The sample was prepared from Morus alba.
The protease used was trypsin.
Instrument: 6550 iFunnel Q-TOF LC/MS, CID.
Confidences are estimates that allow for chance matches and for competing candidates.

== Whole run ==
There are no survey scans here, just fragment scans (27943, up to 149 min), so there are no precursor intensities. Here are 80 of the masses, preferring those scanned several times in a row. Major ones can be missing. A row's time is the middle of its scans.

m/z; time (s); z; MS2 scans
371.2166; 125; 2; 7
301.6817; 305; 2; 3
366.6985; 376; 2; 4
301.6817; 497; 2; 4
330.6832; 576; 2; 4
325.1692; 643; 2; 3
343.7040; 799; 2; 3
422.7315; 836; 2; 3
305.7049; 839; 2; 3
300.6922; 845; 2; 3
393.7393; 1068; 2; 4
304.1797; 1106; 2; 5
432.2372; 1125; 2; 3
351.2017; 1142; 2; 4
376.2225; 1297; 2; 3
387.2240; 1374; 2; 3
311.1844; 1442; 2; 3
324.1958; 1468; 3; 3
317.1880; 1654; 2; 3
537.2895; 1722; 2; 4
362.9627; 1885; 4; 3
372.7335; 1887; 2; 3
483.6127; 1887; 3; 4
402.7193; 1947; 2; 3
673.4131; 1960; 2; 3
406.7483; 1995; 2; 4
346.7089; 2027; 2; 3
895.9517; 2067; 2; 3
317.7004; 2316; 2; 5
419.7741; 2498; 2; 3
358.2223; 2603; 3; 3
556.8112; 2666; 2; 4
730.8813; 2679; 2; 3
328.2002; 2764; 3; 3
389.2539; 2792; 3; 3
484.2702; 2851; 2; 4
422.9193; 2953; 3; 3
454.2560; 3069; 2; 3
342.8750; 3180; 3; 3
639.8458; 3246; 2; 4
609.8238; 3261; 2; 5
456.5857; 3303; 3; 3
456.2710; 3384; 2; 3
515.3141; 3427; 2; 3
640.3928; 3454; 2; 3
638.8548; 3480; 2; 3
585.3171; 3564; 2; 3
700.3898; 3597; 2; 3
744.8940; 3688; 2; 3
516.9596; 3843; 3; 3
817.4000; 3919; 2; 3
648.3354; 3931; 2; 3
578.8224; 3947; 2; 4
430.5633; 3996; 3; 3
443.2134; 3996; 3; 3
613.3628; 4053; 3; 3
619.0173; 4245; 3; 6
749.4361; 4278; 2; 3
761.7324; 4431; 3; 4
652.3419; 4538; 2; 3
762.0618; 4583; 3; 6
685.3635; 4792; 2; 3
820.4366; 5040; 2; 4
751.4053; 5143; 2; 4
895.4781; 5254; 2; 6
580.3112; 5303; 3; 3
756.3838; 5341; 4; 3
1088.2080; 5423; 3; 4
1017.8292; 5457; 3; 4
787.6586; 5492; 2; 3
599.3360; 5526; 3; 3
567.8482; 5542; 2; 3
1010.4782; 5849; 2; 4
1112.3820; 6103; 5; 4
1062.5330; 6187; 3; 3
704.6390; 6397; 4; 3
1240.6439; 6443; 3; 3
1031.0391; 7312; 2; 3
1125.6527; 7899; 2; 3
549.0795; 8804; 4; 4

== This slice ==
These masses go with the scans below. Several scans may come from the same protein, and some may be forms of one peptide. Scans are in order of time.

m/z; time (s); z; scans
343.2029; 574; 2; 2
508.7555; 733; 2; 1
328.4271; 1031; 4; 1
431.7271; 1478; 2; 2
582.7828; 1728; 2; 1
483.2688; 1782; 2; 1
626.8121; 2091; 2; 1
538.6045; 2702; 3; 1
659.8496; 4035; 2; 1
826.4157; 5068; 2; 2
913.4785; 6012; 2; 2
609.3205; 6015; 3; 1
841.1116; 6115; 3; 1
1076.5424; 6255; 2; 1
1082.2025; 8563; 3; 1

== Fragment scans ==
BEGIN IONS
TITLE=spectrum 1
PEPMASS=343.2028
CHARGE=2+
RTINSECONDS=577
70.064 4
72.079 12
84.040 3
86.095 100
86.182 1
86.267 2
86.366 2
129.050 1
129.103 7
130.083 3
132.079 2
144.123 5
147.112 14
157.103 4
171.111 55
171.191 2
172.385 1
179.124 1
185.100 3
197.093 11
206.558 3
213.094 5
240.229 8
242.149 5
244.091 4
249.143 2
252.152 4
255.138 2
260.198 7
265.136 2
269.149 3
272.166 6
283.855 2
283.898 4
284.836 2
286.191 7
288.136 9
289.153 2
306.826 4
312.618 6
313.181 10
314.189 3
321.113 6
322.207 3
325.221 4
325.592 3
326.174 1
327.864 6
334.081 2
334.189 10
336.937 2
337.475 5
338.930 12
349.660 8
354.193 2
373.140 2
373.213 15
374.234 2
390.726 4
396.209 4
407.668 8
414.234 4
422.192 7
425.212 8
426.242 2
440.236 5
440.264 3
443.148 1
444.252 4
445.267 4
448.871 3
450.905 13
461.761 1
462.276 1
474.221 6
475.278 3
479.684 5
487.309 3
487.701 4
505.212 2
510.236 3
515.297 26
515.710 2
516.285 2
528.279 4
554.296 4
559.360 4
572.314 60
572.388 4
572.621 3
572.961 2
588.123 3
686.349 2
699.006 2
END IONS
Sequence: IGAATPR [high, 95%]
Protein: Polyadenylate-binding protein RBP47C (L484_026088, W9R830, Morus notabilis)
Peak identities: imm(P) = 70.06; imm(L/I) = 86.10; b2+ = 171.11; b3+ = 242.15; y5-H2O++ = 249.14; y2+ = 272.17; b4+ = 313.18; y3+ = 373.21; b5+ = 414.23; y4-H2O+ = 426.24; y4+ = 444.25; y5+ = 515.30; y6-H2O+ = 554.30; y6+ = 572.31

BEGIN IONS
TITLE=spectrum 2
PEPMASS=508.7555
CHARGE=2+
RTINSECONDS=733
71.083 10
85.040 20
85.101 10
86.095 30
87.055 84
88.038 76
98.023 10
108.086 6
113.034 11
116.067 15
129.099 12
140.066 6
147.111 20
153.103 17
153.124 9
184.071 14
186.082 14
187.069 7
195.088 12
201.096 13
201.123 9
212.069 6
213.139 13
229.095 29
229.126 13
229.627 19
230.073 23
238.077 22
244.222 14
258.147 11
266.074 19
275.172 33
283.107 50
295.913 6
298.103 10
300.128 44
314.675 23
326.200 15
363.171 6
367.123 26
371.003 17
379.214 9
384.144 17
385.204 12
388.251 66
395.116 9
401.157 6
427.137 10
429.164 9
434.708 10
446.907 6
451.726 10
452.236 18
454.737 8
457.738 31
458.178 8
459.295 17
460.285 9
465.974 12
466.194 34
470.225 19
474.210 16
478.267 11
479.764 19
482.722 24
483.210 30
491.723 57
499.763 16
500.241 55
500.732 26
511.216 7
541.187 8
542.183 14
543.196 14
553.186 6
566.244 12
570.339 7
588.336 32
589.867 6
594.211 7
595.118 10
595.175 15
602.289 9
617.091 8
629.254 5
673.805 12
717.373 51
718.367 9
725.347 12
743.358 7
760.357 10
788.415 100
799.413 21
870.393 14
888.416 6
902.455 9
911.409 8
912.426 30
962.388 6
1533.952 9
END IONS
Sequence: NNAEEALQK [very high, 99%]
Protein: Polyadenylate-binding protein RBP47C (L484_026088, W9R830, Morus notabilis)
Peak identities: imm(L/I) = 86.10; a1+ = 87.06; y1+ = 147.11; a2+ = 201.10; b2-NH3+ = 212.07; b2+ = 229.10; y2-NH3+ = 258.15; y2+ = 275.17; b3-NH3+ = 283.11; b3+ = 300.13; y3+ = 388.25; y8++ = 451.73; y4+ = 459.30; prec-NH3++ = 500.24; b5-NH3+ = 541.19; y5+ = 588.34; b6+ = 629.25; y6+ = 717.37; y7+ = 788.42; b8+ = 870.39; y8+ = 902.46

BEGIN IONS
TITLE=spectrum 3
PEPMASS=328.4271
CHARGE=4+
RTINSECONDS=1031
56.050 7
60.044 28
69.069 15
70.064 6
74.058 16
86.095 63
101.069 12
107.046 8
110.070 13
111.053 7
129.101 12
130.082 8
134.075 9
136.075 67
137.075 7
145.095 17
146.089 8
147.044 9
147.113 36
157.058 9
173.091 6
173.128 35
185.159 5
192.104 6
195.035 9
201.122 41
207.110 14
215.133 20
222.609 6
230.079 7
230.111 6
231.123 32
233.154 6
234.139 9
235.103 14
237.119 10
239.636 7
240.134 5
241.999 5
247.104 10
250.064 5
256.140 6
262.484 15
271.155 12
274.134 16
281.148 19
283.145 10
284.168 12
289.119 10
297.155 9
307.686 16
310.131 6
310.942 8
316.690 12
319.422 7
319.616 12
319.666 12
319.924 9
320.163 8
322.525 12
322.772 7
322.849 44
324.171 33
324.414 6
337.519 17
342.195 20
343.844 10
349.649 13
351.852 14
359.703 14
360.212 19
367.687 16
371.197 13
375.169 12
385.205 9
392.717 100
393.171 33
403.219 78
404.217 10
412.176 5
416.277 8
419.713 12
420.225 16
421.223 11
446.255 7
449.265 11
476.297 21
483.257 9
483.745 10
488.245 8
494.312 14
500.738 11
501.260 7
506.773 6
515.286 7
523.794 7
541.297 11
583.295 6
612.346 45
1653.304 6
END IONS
Sequence: YTQISSHPLHK [very high, 99%]
Protein: Pre-mRNA-processing factor 19 (L484_005710, W9QQ07, Morus notabilis)
Peak identities: imm(S) = 60.04; imm(P) = 70.06; imm(L/I) = 86.10; imm(Q) = 101.07; imm(H) = 110.07; y1-H2O+ = 129.10; y2-NH3++ = 134.08; imm(Y) = 136.08; y1+ = 147.11; a2+ = 237.12; y6+++ = 240.13; b2-H2O+ = 247.10; y2+ = 284.17; prec-NH3++++ = 324.17; y6++ = 359.70; b3-H2O+ = 375.17; b3+ = 393.17; y7++ = 403.22; y4-H2O+ = 476.30; b4-H2O+ = 488.25; y4+ = 494.31; y9-NH3++ = 515.29; y9++ = 523.79

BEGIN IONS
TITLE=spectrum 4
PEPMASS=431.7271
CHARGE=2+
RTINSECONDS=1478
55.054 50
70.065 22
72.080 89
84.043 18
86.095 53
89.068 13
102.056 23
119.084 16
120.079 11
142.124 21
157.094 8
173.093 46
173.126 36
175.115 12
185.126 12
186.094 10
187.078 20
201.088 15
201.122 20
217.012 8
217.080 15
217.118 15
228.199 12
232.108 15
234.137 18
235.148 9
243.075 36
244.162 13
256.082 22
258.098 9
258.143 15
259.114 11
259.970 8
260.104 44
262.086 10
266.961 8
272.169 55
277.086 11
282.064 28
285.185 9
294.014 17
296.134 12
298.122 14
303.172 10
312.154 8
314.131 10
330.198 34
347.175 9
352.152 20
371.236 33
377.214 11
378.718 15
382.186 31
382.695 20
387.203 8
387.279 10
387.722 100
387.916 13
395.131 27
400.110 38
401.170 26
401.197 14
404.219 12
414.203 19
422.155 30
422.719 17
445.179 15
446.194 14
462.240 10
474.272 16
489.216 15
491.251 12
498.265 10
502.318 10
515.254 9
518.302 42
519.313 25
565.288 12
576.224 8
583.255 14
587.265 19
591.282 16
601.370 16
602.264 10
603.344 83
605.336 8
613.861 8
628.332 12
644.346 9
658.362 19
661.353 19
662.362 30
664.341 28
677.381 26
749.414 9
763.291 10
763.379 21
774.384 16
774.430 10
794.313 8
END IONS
Sequence: AEGSFVPR [moderate, 65%]
Protein: U2 small nuclear ribonucleoprotein B (L484_003303, W9RJF2, Morus notabilis), if the peptide is right
Peak identities: imm(P) = 70.07; imm(V) = 72.08; imm(E-H2O) = 84.04; imm(F) = 120.08; a2+ = 173.09; y1+ = 175.12; b2+ = 201.09; y2+ = 272.17; y5++ = 303.17; y3+ = 371.24; y7-H2O++ = 387.20; prec-H2O++ = 422.72; y4+ = 518.30; b6+ = 591.28; y5+ = 605.34; y6-H2O+ = 644.35; y6+ = 662.36; y7-NH3+ = 774.38

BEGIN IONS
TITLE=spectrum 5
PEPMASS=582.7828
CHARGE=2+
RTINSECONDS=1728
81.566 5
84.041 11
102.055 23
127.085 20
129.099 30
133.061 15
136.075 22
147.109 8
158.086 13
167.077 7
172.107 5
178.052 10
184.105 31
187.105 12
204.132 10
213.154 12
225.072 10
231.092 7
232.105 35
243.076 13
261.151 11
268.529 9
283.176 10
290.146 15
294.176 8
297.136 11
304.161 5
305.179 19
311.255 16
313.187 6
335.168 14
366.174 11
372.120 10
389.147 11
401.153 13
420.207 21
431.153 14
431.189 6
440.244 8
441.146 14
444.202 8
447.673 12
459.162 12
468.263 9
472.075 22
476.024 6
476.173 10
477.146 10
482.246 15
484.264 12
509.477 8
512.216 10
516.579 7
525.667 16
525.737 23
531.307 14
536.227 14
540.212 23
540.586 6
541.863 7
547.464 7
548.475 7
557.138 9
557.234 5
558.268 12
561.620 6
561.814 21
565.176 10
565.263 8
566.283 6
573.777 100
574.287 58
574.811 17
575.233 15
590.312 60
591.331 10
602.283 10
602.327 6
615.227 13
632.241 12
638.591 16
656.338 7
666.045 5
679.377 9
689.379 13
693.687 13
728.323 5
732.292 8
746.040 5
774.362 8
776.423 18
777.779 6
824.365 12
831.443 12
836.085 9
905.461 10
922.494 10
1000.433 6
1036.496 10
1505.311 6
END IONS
Sequence: QMESVGLDTGK [very high, 99%]
Protein: Peptidyl-prolyl cis-trans isomerase (L484_024532, W9RQR8, Morus notabilis)
Peak identities: imm(E) = 102.06; y2-NH3+ = 187.11; y2+ = 204.13; b2-NH3+ = 243.08; y3+ = 305.18; b3-NH3+ = 372.12; b3+ = 389.15; y4+ = 420.21; b4-NH3+ = 459.16; b4+ = 476.17; b5-H2O+ = 557.23; prec-H2O++ = 573.78; y6+ = 590.31; y7+ = 689.38; b7-NH3+ = 728.32; y8+ = 776.42; y9+ = 905.46; b10-H2O+ = 1000.43; y10+ = 1036.50

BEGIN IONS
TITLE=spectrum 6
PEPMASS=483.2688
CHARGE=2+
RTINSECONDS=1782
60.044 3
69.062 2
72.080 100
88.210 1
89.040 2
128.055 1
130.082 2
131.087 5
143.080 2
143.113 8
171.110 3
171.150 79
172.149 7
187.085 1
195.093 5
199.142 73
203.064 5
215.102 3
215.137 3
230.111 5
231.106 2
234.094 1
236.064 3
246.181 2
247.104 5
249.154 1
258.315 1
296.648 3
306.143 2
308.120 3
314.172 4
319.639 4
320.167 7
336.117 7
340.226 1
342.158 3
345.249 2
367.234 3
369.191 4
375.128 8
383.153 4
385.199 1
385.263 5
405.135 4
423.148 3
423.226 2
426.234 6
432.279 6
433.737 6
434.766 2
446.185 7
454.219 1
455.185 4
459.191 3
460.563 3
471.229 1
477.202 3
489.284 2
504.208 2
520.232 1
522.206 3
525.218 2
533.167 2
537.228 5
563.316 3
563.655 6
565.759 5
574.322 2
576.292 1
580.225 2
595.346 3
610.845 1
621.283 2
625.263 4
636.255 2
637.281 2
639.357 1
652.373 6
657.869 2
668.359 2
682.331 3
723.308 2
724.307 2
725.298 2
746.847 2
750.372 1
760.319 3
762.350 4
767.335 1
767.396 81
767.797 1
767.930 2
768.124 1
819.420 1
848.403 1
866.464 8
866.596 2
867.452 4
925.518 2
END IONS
Sequence: VVDGYSVVK [very high, 99%]
Protein: Peptidyl-prolyl cis-trans isomerase (L484_024532, W9RQR8, Morus notabilis)
Peak identities: imm(S) = 60.04; imm(V) = 72.08; a2+ = 171.15; b2+ = 199.14; int. VD = 215.10; y2+ = 246.18; b3+ = 314.17; int. DGY = 336.12; y3+ = 345.25; int. DGYS = 423.15; y4+ = 432.28; y8++ = 433.74; y5+ = 595.35; b6+ = 621.28; y6+ = 652.37; y7-NH3+ = 750.37; y7+ = 767.40; b8+ = 819.42; y8+ = 866.46

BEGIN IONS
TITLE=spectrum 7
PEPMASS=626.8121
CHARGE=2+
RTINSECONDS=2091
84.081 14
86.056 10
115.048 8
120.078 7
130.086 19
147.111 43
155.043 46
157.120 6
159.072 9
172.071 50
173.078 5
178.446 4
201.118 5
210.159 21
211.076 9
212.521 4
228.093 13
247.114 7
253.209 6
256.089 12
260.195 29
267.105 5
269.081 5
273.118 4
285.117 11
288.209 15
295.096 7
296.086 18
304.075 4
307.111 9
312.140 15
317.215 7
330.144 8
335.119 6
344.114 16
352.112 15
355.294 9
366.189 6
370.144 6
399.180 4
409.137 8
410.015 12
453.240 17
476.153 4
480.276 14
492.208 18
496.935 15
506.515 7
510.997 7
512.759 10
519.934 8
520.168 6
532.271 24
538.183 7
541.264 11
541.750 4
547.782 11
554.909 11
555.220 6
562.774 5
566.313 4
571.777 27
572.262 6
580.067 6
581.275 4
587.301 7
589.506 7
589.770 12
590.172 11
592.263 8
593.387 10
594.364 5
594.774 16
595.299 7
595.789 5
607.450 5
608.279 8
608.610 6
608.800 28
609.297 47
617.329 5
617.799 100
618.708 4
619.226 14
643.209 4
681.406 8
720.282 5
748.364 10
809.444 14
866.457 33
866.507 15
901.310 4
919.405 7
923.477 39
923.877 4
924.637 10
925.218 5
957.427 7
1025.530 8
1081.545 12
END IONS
Sequence: GNGTGGESIYGLK [very high, 99%]
Protein: Peptidyl-prolyl cis-trans isomerase (L484_024532, W9RQR8, Morus notabilis)
Peak identities: imm(K-NH3) = 84.08; y1-NH3+ = 130.09; y1+ = 147.11; b2-NH3+ = 155.04; b2+ = 172.07; y2+ = 260.20; int. NGT = 273.12; y3+ = 317.22; b4+ = 330.14; y9-H2O++ = 453.24; y4+ = 480.28; y10++ = 512.76; y11-H2O++ = 532.27; b7-H2O+ = 555.22; prec-H2O++ = 617.80; y7+ = 809.44; y8+ = 866.46; y9+ = 923.48; y11+ = 1081.55

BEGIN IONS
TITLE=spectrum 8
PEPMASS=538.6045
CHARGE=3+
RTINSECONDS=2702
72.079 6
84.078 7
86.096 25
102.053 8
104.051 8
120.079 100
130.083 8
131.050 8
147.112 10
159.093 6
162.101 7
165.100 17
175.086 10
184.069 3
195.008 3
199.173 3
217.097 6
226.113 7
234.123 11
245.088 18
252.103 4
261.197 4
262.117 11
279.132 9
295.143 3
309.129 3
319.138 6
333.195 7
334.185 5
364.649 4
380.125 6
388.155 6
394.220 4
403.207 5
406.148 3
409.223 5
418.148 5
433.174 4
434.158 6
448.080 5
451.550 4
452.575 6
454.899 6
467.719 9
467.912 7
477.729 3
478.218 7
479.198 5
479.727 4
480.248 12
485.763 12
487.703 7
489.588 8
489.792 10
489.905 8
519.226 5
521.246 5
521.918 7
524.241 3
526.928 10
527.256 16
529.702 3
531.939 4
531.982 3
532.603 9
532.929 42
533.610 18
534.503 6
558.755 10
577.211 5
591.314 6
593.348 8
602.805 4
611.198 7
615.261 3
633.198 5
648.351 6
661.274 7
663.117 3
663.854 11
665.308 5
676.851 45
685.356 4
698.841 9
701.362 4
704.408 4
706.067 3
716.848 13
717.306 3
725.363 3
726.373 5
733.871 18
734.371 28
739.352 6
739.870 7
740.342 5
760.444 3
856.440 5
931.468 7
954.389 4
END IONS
Sequence: FNGGGHLNHSIFWK [low, 50%] / FNGGGHINHSIFWK [low, 50%]
Leucine and isoleucine cannot be told apart here.
Protein: Superoxide dismutase (L484_011225, W9RUJ9, Morus notabilis)
Peak identities (first sequence): imm(L/I) = 86.10; imm(F) = 120.08; y1+ = 147.11; imm(W) = 159.09; a2+ = 234.12; b2-NH3+ = 245.09; b2+ = 262.12; int. GGGH = 309.13; b3+ = 319.14; y2+ = 333.20; y6++ = 409.22; b9++ = 467.72; prec-H2O+++ = 532.60; prec-NH3+++ = 532.93; y9++ = 591.31; y4+ = 593.35; b7-H2O+ = 665.31; y12++ = 676.85; y13-NH3++ = 725.36; y13++ = 733.87; y13++ 13C = 734.37; y7+ = 931.47

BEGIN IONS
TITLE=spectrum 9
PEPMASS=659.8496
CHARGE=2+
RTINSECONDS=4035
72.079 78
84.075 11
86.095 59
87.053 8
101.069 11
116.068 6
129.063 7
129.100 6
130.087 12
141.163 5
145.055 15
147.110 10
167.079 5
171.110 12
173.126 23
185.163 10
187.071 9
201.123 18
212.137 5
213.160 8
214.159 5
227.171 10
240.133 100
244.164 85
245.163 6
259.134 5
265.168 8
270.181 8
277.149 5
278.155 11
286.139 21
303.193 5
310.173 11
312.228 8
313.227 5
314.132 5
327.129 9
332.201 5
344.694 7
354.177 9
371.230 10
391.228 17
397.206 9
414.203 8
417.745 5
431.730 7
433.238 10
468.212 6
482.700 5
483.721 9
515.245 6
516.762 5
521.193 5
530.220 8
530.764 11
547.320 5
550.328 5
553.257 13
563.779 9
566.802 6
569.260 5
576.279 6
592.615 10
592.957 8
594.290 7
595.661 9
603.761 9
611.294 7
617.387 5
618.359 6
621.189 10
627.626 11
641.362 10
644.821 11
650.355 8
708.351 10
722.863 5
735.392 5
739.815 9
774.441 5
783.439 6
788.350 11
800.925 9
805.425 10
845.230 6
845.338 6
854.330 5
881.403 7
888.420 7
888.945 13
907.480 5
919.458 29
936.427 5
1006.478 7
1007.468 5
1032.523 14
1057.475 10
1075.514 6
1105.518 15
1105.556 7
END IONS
Sequence: IVVAFPDDGAWK as its M+1 isotope [low, 50%]
Protein: ribose-phosphate diphosphokinase (L484_014166, W9R9E0, Morus notabilis), if the peptide is right
Peak identities: imm(V) = 72.08; imm(L/I) = 86.10; y1-NH3+ = 130.09; a2+ = 185.16; b2+ = 213.16; b3+ = 312.23; y8++ = 468.21; y5+ = 576.28; y11-NH3++ = 594.29; y7+ = 788.35; y9+ = 1006.48; y10+ = 1105.52

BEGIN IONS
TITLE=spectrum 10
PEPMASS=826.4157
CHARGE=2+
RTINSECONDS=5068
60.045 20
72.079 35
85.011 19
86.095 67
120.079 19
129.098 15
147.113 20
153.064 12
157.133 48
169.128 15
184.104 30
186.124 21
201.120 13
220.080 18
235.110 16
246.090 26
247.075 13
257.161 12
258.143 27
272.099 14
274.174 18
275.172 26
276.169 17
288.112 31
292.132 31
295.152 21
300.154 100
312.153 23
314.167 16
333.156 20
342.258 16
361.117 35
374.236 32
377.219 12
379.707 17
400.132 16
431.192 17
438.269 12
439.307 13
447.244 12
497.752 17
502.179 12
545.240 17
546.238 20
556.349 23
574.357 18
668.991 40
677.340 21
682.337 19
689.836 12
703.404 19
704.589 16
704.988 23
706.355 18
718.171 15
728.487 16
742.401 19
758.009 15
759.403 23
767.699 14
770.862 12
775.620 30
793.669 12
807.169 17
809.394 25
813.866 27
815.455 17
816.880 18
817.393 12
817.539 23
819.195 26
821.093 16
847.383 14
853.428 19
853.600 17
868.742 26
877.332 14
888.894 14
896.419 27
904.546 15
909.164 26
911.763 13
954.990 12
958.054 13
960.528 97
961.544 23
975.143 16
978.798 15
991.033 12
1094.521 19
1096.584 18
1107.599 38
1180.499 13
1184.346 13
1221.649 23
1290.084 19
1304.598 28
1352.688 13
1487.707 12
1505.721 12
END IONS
Sequence: AIDMNFGSLESLVQK [high, 90%]
Protein: Superoxide dismutase (L484_011225, W9RUJ9, Morus notabilis)
Peak identities: imm(S) = 60.05; imm(V) = 72.08; imm(L/I) = 86.10; imm(F) = 120.08; y1+ = 147.11; a2+ = 157.13; y2-H2O+ = 257.16; y2-NH3+ = 258.14; y2+ = 275.17; b3+ = 300.15; int. DMN = 361.12; y3+ = 374.24; b4+ = 431.19; b5+ = 545.24; y5-H2O+ = 556.35; y5+ = 574.36; y6+ = 703.40; y9+ = 960.53; y10+ = 1107.60; y11+ = 1221.65; y12+ = 1352.69; b14-H2O+ = 1487.71; b14+ = 1505.72

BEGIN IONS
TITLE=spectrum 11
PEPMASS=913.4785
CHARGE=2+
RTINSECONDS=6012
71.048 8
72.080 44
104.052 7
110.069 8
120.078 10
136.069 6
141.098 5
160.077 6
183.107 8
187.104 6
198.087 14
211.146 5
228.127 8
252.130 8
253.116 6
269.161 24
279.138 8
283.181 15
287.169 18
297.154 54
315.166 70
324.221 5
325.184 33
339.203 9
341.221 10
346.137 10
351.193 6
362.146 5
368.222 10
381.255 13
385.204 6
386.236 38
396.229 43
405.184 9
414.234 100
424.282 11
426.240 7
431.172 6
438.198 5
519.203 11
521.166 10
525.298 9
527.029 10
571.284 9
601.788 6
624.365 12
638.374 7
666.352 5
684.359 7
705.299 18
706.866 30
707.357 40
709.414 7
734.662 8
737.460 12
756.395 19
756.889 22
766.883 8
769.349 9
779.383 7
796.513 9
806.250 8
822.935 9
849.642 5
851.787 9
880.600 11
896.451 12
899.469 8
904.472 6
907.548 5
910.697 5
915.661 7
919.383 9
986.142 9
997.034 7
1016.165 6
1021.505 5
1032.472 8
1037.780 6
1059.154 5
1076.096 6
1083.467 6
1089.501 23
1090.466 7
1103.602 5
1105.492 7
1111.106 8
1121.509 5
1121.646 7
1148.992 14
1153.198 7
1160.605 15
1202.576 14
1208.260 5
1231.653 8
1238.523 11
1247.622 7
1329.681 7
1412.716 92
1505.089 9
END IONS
Sequence: GASVVPLLGIDVWEHAY [very high, 99%]
Protein: Superoxide dismutase (L484_011225, W9RUJ9, Morus notabilis)
Peak identities: imm(V) = 72.08; imm(H) = 110.07; b3-H2O+ = 198.09; y2+ = 253.12; a4+ = 287.17; b4-H2O+ = 297.15; b4+ = 315.17; int. GIDV = 385.20; a5+ = 386.24; b5-H2O+ = 396.23; b5+ = 414.23; y10++ = 601.79; b7+ = 624.37; y5+ = 705.30; y12++ = 706.87; b8+ = 737.46; y13++ = 756.40; b16++ = 822.94; prec-H2O++ = 904.47; b10+ = 907.55; y7+ = 919.38; y8+ = 1032.47; y9+ = 1089.50; b12+ = 1121.65; y10+ = 1202.58; y12+ = 1412.72

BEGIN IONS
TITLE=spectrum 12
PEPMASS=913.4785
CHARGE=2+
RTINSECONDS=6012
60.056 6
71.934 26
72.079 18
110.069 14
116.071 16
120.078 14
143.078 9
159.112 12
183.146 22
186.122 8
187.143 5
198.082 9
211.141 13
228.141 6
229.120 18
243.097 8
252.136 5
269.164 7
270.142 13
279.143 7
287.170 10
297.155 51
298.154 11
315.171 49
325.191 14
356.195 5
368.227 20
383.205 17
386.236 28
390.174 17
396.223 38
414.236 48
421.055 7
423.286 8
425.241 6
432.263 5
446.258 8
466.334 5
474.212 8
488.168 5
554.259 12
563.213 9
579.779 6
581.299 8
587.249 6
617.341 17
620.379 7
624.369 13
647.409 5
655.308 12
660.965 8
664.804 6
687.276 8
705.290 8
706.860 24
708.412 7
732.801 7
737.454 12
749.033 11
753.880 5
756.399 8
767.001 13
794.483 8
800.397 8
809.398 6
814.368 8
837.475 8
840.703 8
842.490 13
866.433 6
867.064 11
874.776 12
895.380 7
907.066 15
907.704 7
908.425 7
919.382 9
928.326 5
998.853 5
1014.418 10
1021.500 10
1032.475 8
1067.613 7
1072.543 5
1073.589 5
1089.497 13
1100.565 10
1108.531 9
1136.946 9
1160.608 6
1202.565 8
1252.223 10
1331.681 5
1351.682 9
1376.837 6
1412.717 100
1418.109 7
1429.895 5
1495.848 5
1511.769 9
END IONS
The same precursor as scan 11 and at about the same time. Recurring here: scan 11's y5+, y7+, y8+, y9+, y10+, y12+, y12++ and y13++.
Sequence: GASVVPLLGIDVWEHAY [very high, 99%]
Protein: Superoxide dismutase (L484_011225, W9RUJ9, Morus notabilis)
Peak identities: imm(V) = 72.08; imm(H) = 110.07; a4+ = 287.17; b4-H2O+ = 297.16; b4+ = 315.17; a5+ = 386.24; y3+ = 390.17; b5-H2O+ = 396.22; b5+ = 414.24; b7+ = 624.37; y5-H2O+ = 687.28; y5+ = 705.29; y12++ = 706.86; b8+ = 737.45; y13++ = 756.40; b9+ = 794.48; y7+ = 919.38; y8+ = 1032.48; y9+ = 1089.50; y10+ = 1202.57; y12+ = 1412.72; y13+ = 1511.77

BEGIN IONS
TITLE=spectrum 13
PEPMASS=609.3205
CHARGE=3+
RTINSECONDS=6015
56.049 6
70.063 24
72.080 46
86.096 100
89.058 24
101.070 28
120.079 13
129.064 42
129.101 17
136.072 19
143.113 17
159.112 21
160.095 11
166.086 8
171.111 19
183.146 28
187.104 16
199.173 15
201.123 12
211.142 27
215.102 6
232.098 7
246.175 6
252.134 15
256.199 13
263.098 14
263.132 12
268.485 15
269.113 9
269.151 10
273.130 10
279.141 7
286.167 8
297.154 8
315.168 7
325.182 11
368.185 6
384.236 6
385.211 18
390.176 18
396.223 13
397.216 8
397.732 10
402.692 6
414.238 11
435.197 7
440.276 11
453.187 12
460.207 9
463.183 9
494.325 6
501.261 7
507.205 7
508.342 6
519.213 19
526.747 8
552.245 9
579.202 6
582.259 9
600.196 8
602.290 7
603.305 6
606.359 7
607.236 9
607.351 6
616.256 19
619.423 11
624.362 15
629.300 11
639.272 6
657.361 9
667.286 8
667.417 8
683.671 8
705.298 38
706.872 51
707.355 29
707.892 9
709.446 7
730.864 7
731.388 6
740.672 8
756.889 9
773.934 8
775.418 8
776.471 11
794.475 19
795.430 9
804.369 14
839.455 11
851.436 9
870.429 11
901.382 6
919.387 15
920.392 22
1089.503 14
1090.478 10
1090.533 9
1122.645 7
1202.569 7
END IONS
Same neutral mass as scan 11, in a different charge state and at about the same time. The peaks in common include that scan's b4+, b5+, b7+, y5+, y7+, y9+, y10+ and y12++.
Sequence: GASVVPLLGIDVWEHAY [very high, 99%]
Protein: Superoxide dismutase (L484_011225, W9RUJ9, Morus notabilis)
Peak identities: imm(P) = 70.06; imm(V) = 72.08; imm(L/I) = 86.10; a2+ = 101.07; b2+ = 129.06; b4-H2O+ = 297.15; b4+ = 315.17; y3+ = 390.18; b5-H2O+ = 396.22; y6++ = 402.69; b5+ = 414.24; int. WEH = 453.19; y7++ = 460.21; y4+ = 519.21; b7-H2O+ = 606.36; b7+ = 624.36; y5+ = 705.30; y12++ = 706.87; b9-H2O+ = 776.47; b9+ = 794.48; y6+ = 804.37; y7-H2O+ = 901.38; y7+ = 919.39; y9+ = 1089.50; y10+ = 1202.57

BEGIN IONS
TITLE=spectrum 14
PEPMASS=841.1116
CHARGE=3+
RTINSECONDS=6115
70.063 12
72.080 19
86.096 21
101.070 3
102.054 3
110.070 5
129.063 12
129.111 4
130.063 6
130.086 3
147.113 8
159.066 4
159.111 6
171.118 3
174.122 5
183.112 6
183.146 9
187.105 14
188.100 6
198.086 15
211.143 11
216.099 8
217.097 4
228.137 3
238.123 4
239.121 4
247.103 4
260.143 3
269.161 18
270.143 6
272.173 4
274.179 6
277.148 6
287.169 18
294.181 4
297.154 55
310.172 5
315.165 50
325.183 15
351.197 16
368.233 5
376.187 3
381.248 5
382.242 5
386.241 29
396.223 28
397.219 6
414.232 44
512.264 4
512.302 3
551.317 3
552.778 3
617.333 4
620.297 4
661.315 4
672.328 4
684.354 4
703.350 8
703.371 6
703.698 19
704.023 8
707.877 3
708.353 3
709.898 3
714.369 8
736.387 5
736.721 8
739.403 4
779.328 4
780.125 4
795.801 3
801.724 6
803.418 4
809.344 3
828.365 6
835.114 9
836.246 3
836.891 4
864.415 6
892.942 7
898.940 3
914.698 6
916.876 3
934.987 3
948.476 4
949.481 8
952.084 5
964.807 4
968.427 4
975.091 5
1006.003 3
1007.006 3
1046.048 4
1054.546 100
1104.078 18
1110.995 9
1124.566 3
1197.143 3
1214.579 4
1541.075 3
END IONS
Against scan 11, this peptide measures about 695.37 Da heavier. Recurring here: scan 11's b4+ and b5+. Shifted by that mass, divided by the ion's charge: that scan's y2+ to 948.48 (y7+ here), y10++ to 949.48 (y15++ here), y12++ to 1054.55 (y17++ here), y13++ to 1104.08 (y18++ here).
Sequence: GASVVPLLGIDVWEHAYYLQYK [very high, 99%]
Protein: Superoxide dismutase (L484_011225, W9RUJ9, Morus notabilis)
Peak identities: imm(P) = 70.06; imm(V) = 72.08; imm(L/I) = 86.10; a2+ = 101.07; imm(E) = 102.05; imm(H) = 110.07; y1-NH3+ = 130.09; y1+ = 147.11; int. SV-CO = 159.11; int. SV = 187.11; a3+ = 188.10; b3-H2O+ = 198.09; int. PL = 211.14; b3+ = 216.10; a4+ = 287.17; b4-H2O+ = 297.15; y2+ = 310.17; b4+ = 315.17; int. PLLG = 381.25; a5+ = 386.24; b5-H2O+ = 396.22; b5+ = 414.23; y4+ = 551.32; y5+ = 714.37; prec-H2O+++ = 835.11; y13++ = 864.42; y14++ = 892.94; y7+ = 948.48; y15++ = 949.48; y16++ = 1006.00; y17-NH3++ = 1046.05; y17++ = 1054.55; y18++ = 1104.08; y20++ = 1197.14; y9+ = 1214.58

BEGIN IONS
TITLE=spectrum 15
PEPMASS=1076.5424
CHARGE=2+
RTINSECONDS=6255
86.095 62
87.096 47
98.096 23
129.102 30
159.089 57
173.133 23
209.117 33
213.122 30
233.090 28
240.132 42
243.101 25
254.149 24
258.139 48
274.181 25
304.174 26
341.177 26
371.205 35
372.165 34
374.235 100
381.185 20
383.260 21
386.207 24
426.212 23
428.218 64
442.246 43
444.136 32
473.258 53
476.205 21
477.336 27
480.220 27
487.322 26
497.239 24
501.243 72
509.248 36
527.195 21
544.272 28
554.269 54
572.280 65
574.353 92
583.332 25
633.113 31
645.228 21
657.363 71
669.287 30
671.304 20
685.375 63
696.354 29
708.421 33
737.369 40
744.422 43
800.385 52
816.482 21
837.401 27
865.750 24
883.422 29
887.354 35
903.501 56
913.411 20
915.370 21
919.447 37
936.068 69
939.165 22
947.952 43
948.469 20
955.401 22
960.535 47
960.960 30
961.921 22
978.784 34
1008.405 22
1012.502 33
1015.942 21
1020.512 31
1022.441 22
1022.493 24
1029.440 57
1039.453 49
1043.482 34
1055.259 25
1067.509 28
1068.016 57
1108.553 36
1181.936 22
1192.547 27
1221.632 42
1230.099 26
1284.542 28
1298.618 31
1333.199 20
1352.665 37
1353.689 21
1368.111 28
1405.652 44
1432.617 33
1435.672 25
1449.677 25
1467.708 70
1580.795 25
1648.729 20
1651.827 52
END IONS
Against scan 10, the neutral mass is about 500.25 Da heavier. The peaks in common include scan 10's y3+, y5+, y9+, y11+ and y12+.
Sequence: GSLGWAIDMNFGSLESLVQK [very high, 99%]
Protein: Superoxide dismutase (L484_011225, W9RUJ9, Morus notabilis)
Peak identities: imm(L/I) = 86.10; y1-H2O+ = 129.10; imm(W) = 159.09; b3-H2O+ = 240.13; int. WAI = 371.21; y3+ = 374.24; y4+ = 487.32; b5+ = 501.24; b6-H2O+ = 554.27; b6+ = 572.28; y5+ = 574.35; b7+ = 685.38; b8+ = 800.39; y7+ = 816.48; y8+ = 903.50; b9-H2O+ = 913.41; y16++ = 919.45; y9+ = 960.54; prec-NH3++ = 1068.02; b11+ = 1192.55; y11+ = 1221.63; y12+ = 1352.67; b14+ = 1449.68; y13+ = 1467.71; y14+ = 1580.80; b16-NH3+ = 1648.73; y15+ = 1651.83

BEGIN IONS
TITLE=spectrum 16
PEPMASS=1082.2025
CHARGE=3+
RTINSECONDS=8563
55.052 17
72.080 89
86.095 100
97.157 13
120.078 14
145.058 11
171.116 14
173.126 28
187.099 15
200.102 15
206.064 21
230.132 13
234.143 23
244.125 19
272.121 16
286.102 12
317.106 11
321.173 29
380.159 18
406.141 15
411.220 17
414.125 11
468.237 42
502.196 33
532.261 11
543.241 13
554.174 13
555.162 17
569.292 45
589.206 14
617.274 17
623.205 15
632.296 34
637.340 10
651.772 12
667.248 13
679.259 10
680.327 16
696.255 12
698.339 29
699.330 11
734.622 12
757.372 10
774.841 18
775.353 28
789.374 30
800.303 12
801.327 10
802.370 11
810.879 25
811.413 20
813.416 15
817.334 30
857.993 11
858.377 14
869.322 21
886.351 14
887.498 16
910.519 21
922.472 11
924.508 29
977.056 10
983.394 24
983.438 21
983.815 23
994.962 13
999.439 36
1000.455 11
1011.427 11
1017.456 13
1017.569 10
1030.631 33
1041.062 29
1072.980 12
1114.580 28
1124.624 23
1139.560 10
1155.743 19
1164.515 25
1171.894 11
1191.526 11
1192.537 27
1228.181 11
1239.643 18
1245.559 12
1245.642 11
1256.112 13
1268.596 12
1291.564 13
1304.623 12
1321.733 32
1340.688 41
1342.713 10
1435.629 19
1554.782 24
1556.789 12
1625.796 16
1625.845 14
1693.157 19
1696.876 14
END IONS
Sequence: SDNNASDLSIFVGDLAADVTDSLLLETFSSK [very high, 99%]
Protein: Polyadenylate-binding protein RBP47C (L484_026088, W9R830, Morus notabilis)
Peak identities: imm(V) = 72.08; imm(L/I) = 86.10; imm(F) = 120.08; y2+ = 234.14; int. VGD = 272.12; b3+ = 317.11; y3+ = 321.17; b4-NH3+ = 414.13; y4+ = 468.24; b5+ = 502.20; y5+ = 569.29; y6-H2O+ = 680.33; y6+ = 698.34; b8-NH3+ = 800.30; y7+ = 811.41; y15++ = 813.42; b8+ = 817.33; b9-H2O+ = 886.35; y8+ = 924.51; b10-H2O+ = 999.44; b10+ = 1017.46; y21++ = 1114.58; y10+ = 1124.62; b11+ = 1164.52; y11+ = 1239.64; b12-H2O+ = 1245.56; y12+ = 1340.69; b14+ = 1435.63; y14+ = 1554.78; y15+ = 1625.85; y16+ = 1696.88

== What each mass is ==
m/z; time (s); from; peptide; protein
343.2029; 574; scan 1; IGAATPR; Polyadenylate-binding protein RBP47C (W9R830)
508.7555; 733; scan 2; NNAEEALQK; Polyadenylate-binding protein RBP47C (W9R830)
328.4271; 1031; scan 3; YTQISSHPLHK; Pre-mRNA-processing factor 19 (W9QQ07)
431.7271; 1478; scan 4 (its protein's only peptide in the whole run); AEGSFVPR (uncertain); U2 small nuclear ribonucleoprotein B (W9RJF2), if the peptide is right (rests on one peptide)
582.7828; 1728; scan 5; QMESVGLDTGK; Peptidyl-prolyl cis-trans isomerase (W9RQR8)
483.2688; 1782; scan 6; VVDGYSVVK; Peptidyl-prolyl cis-trans isomerase (W9RQR8)
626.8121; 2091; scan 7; GNGTGGESIYGLK; Peptidyl-prolyl cis-trans isomerase (W9RQR8)
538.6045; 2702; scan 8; FNGGGHLNHSIFWK (I or L uncertain); Superoxide dismutase (W9RUJ9)
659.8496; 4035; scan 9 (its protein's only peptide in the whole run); IVVAFPDDGAWK as its M+1 isotope (only a guess); ribose-phosphate diphosphokinase (W9R9E0), if the peptide is right (rests on one peptide)
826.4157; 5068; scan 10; AIDMNFGSLESLVQK; Superoxide dismutase (W9RUJ9)
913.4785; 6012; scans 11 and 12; GASVVPLLGIDVWEHAY; Superoxide dismutase (W9RUJ9)
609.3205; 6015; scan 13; GASVVPLLGIDVWEHAY; Superoxide dismutase (W9RUJ9)
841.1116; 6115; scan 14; GASVVPLLGIDVWEHAYYLQYK; Superoxide dismutase (W9RUJ9)
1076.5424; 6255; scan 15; GSLGWAIDMNFGSLESLVQK; Superoxide dismutase (W9RUJ9)
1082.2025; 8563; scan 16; SDNNASDLSIFVGDLAADVTDSLLLETFSSK; Polyadenylate-binding protein RBP47C (W9R830)

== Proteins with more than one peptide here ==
- Scans 1, 2 and 16: 3 peptides of Polyadenylate-binding protein RBP47C (L484_026088, W9R830, Morus notabilis). These scans cover residues 177-207, 258-264 and 339-347 of its 423 residues.
- Scans 5, 6 and 7: 3 peptides of Peptidyl-prolyl cis-trans isomerase (L484_024532, W9RQR8, Morus notabilis). These scans cover residues 78-90 and 140-159 of its 175 residues.
- Scans 8, 10, 11, 12, 13, 14 and 15: 5 peptides of Superoxide dismutase (L484_011225, W9RUJ9, Morus notabilis). These scans cover residues 94-107, 122-141 and 181-202 of its 232 residues.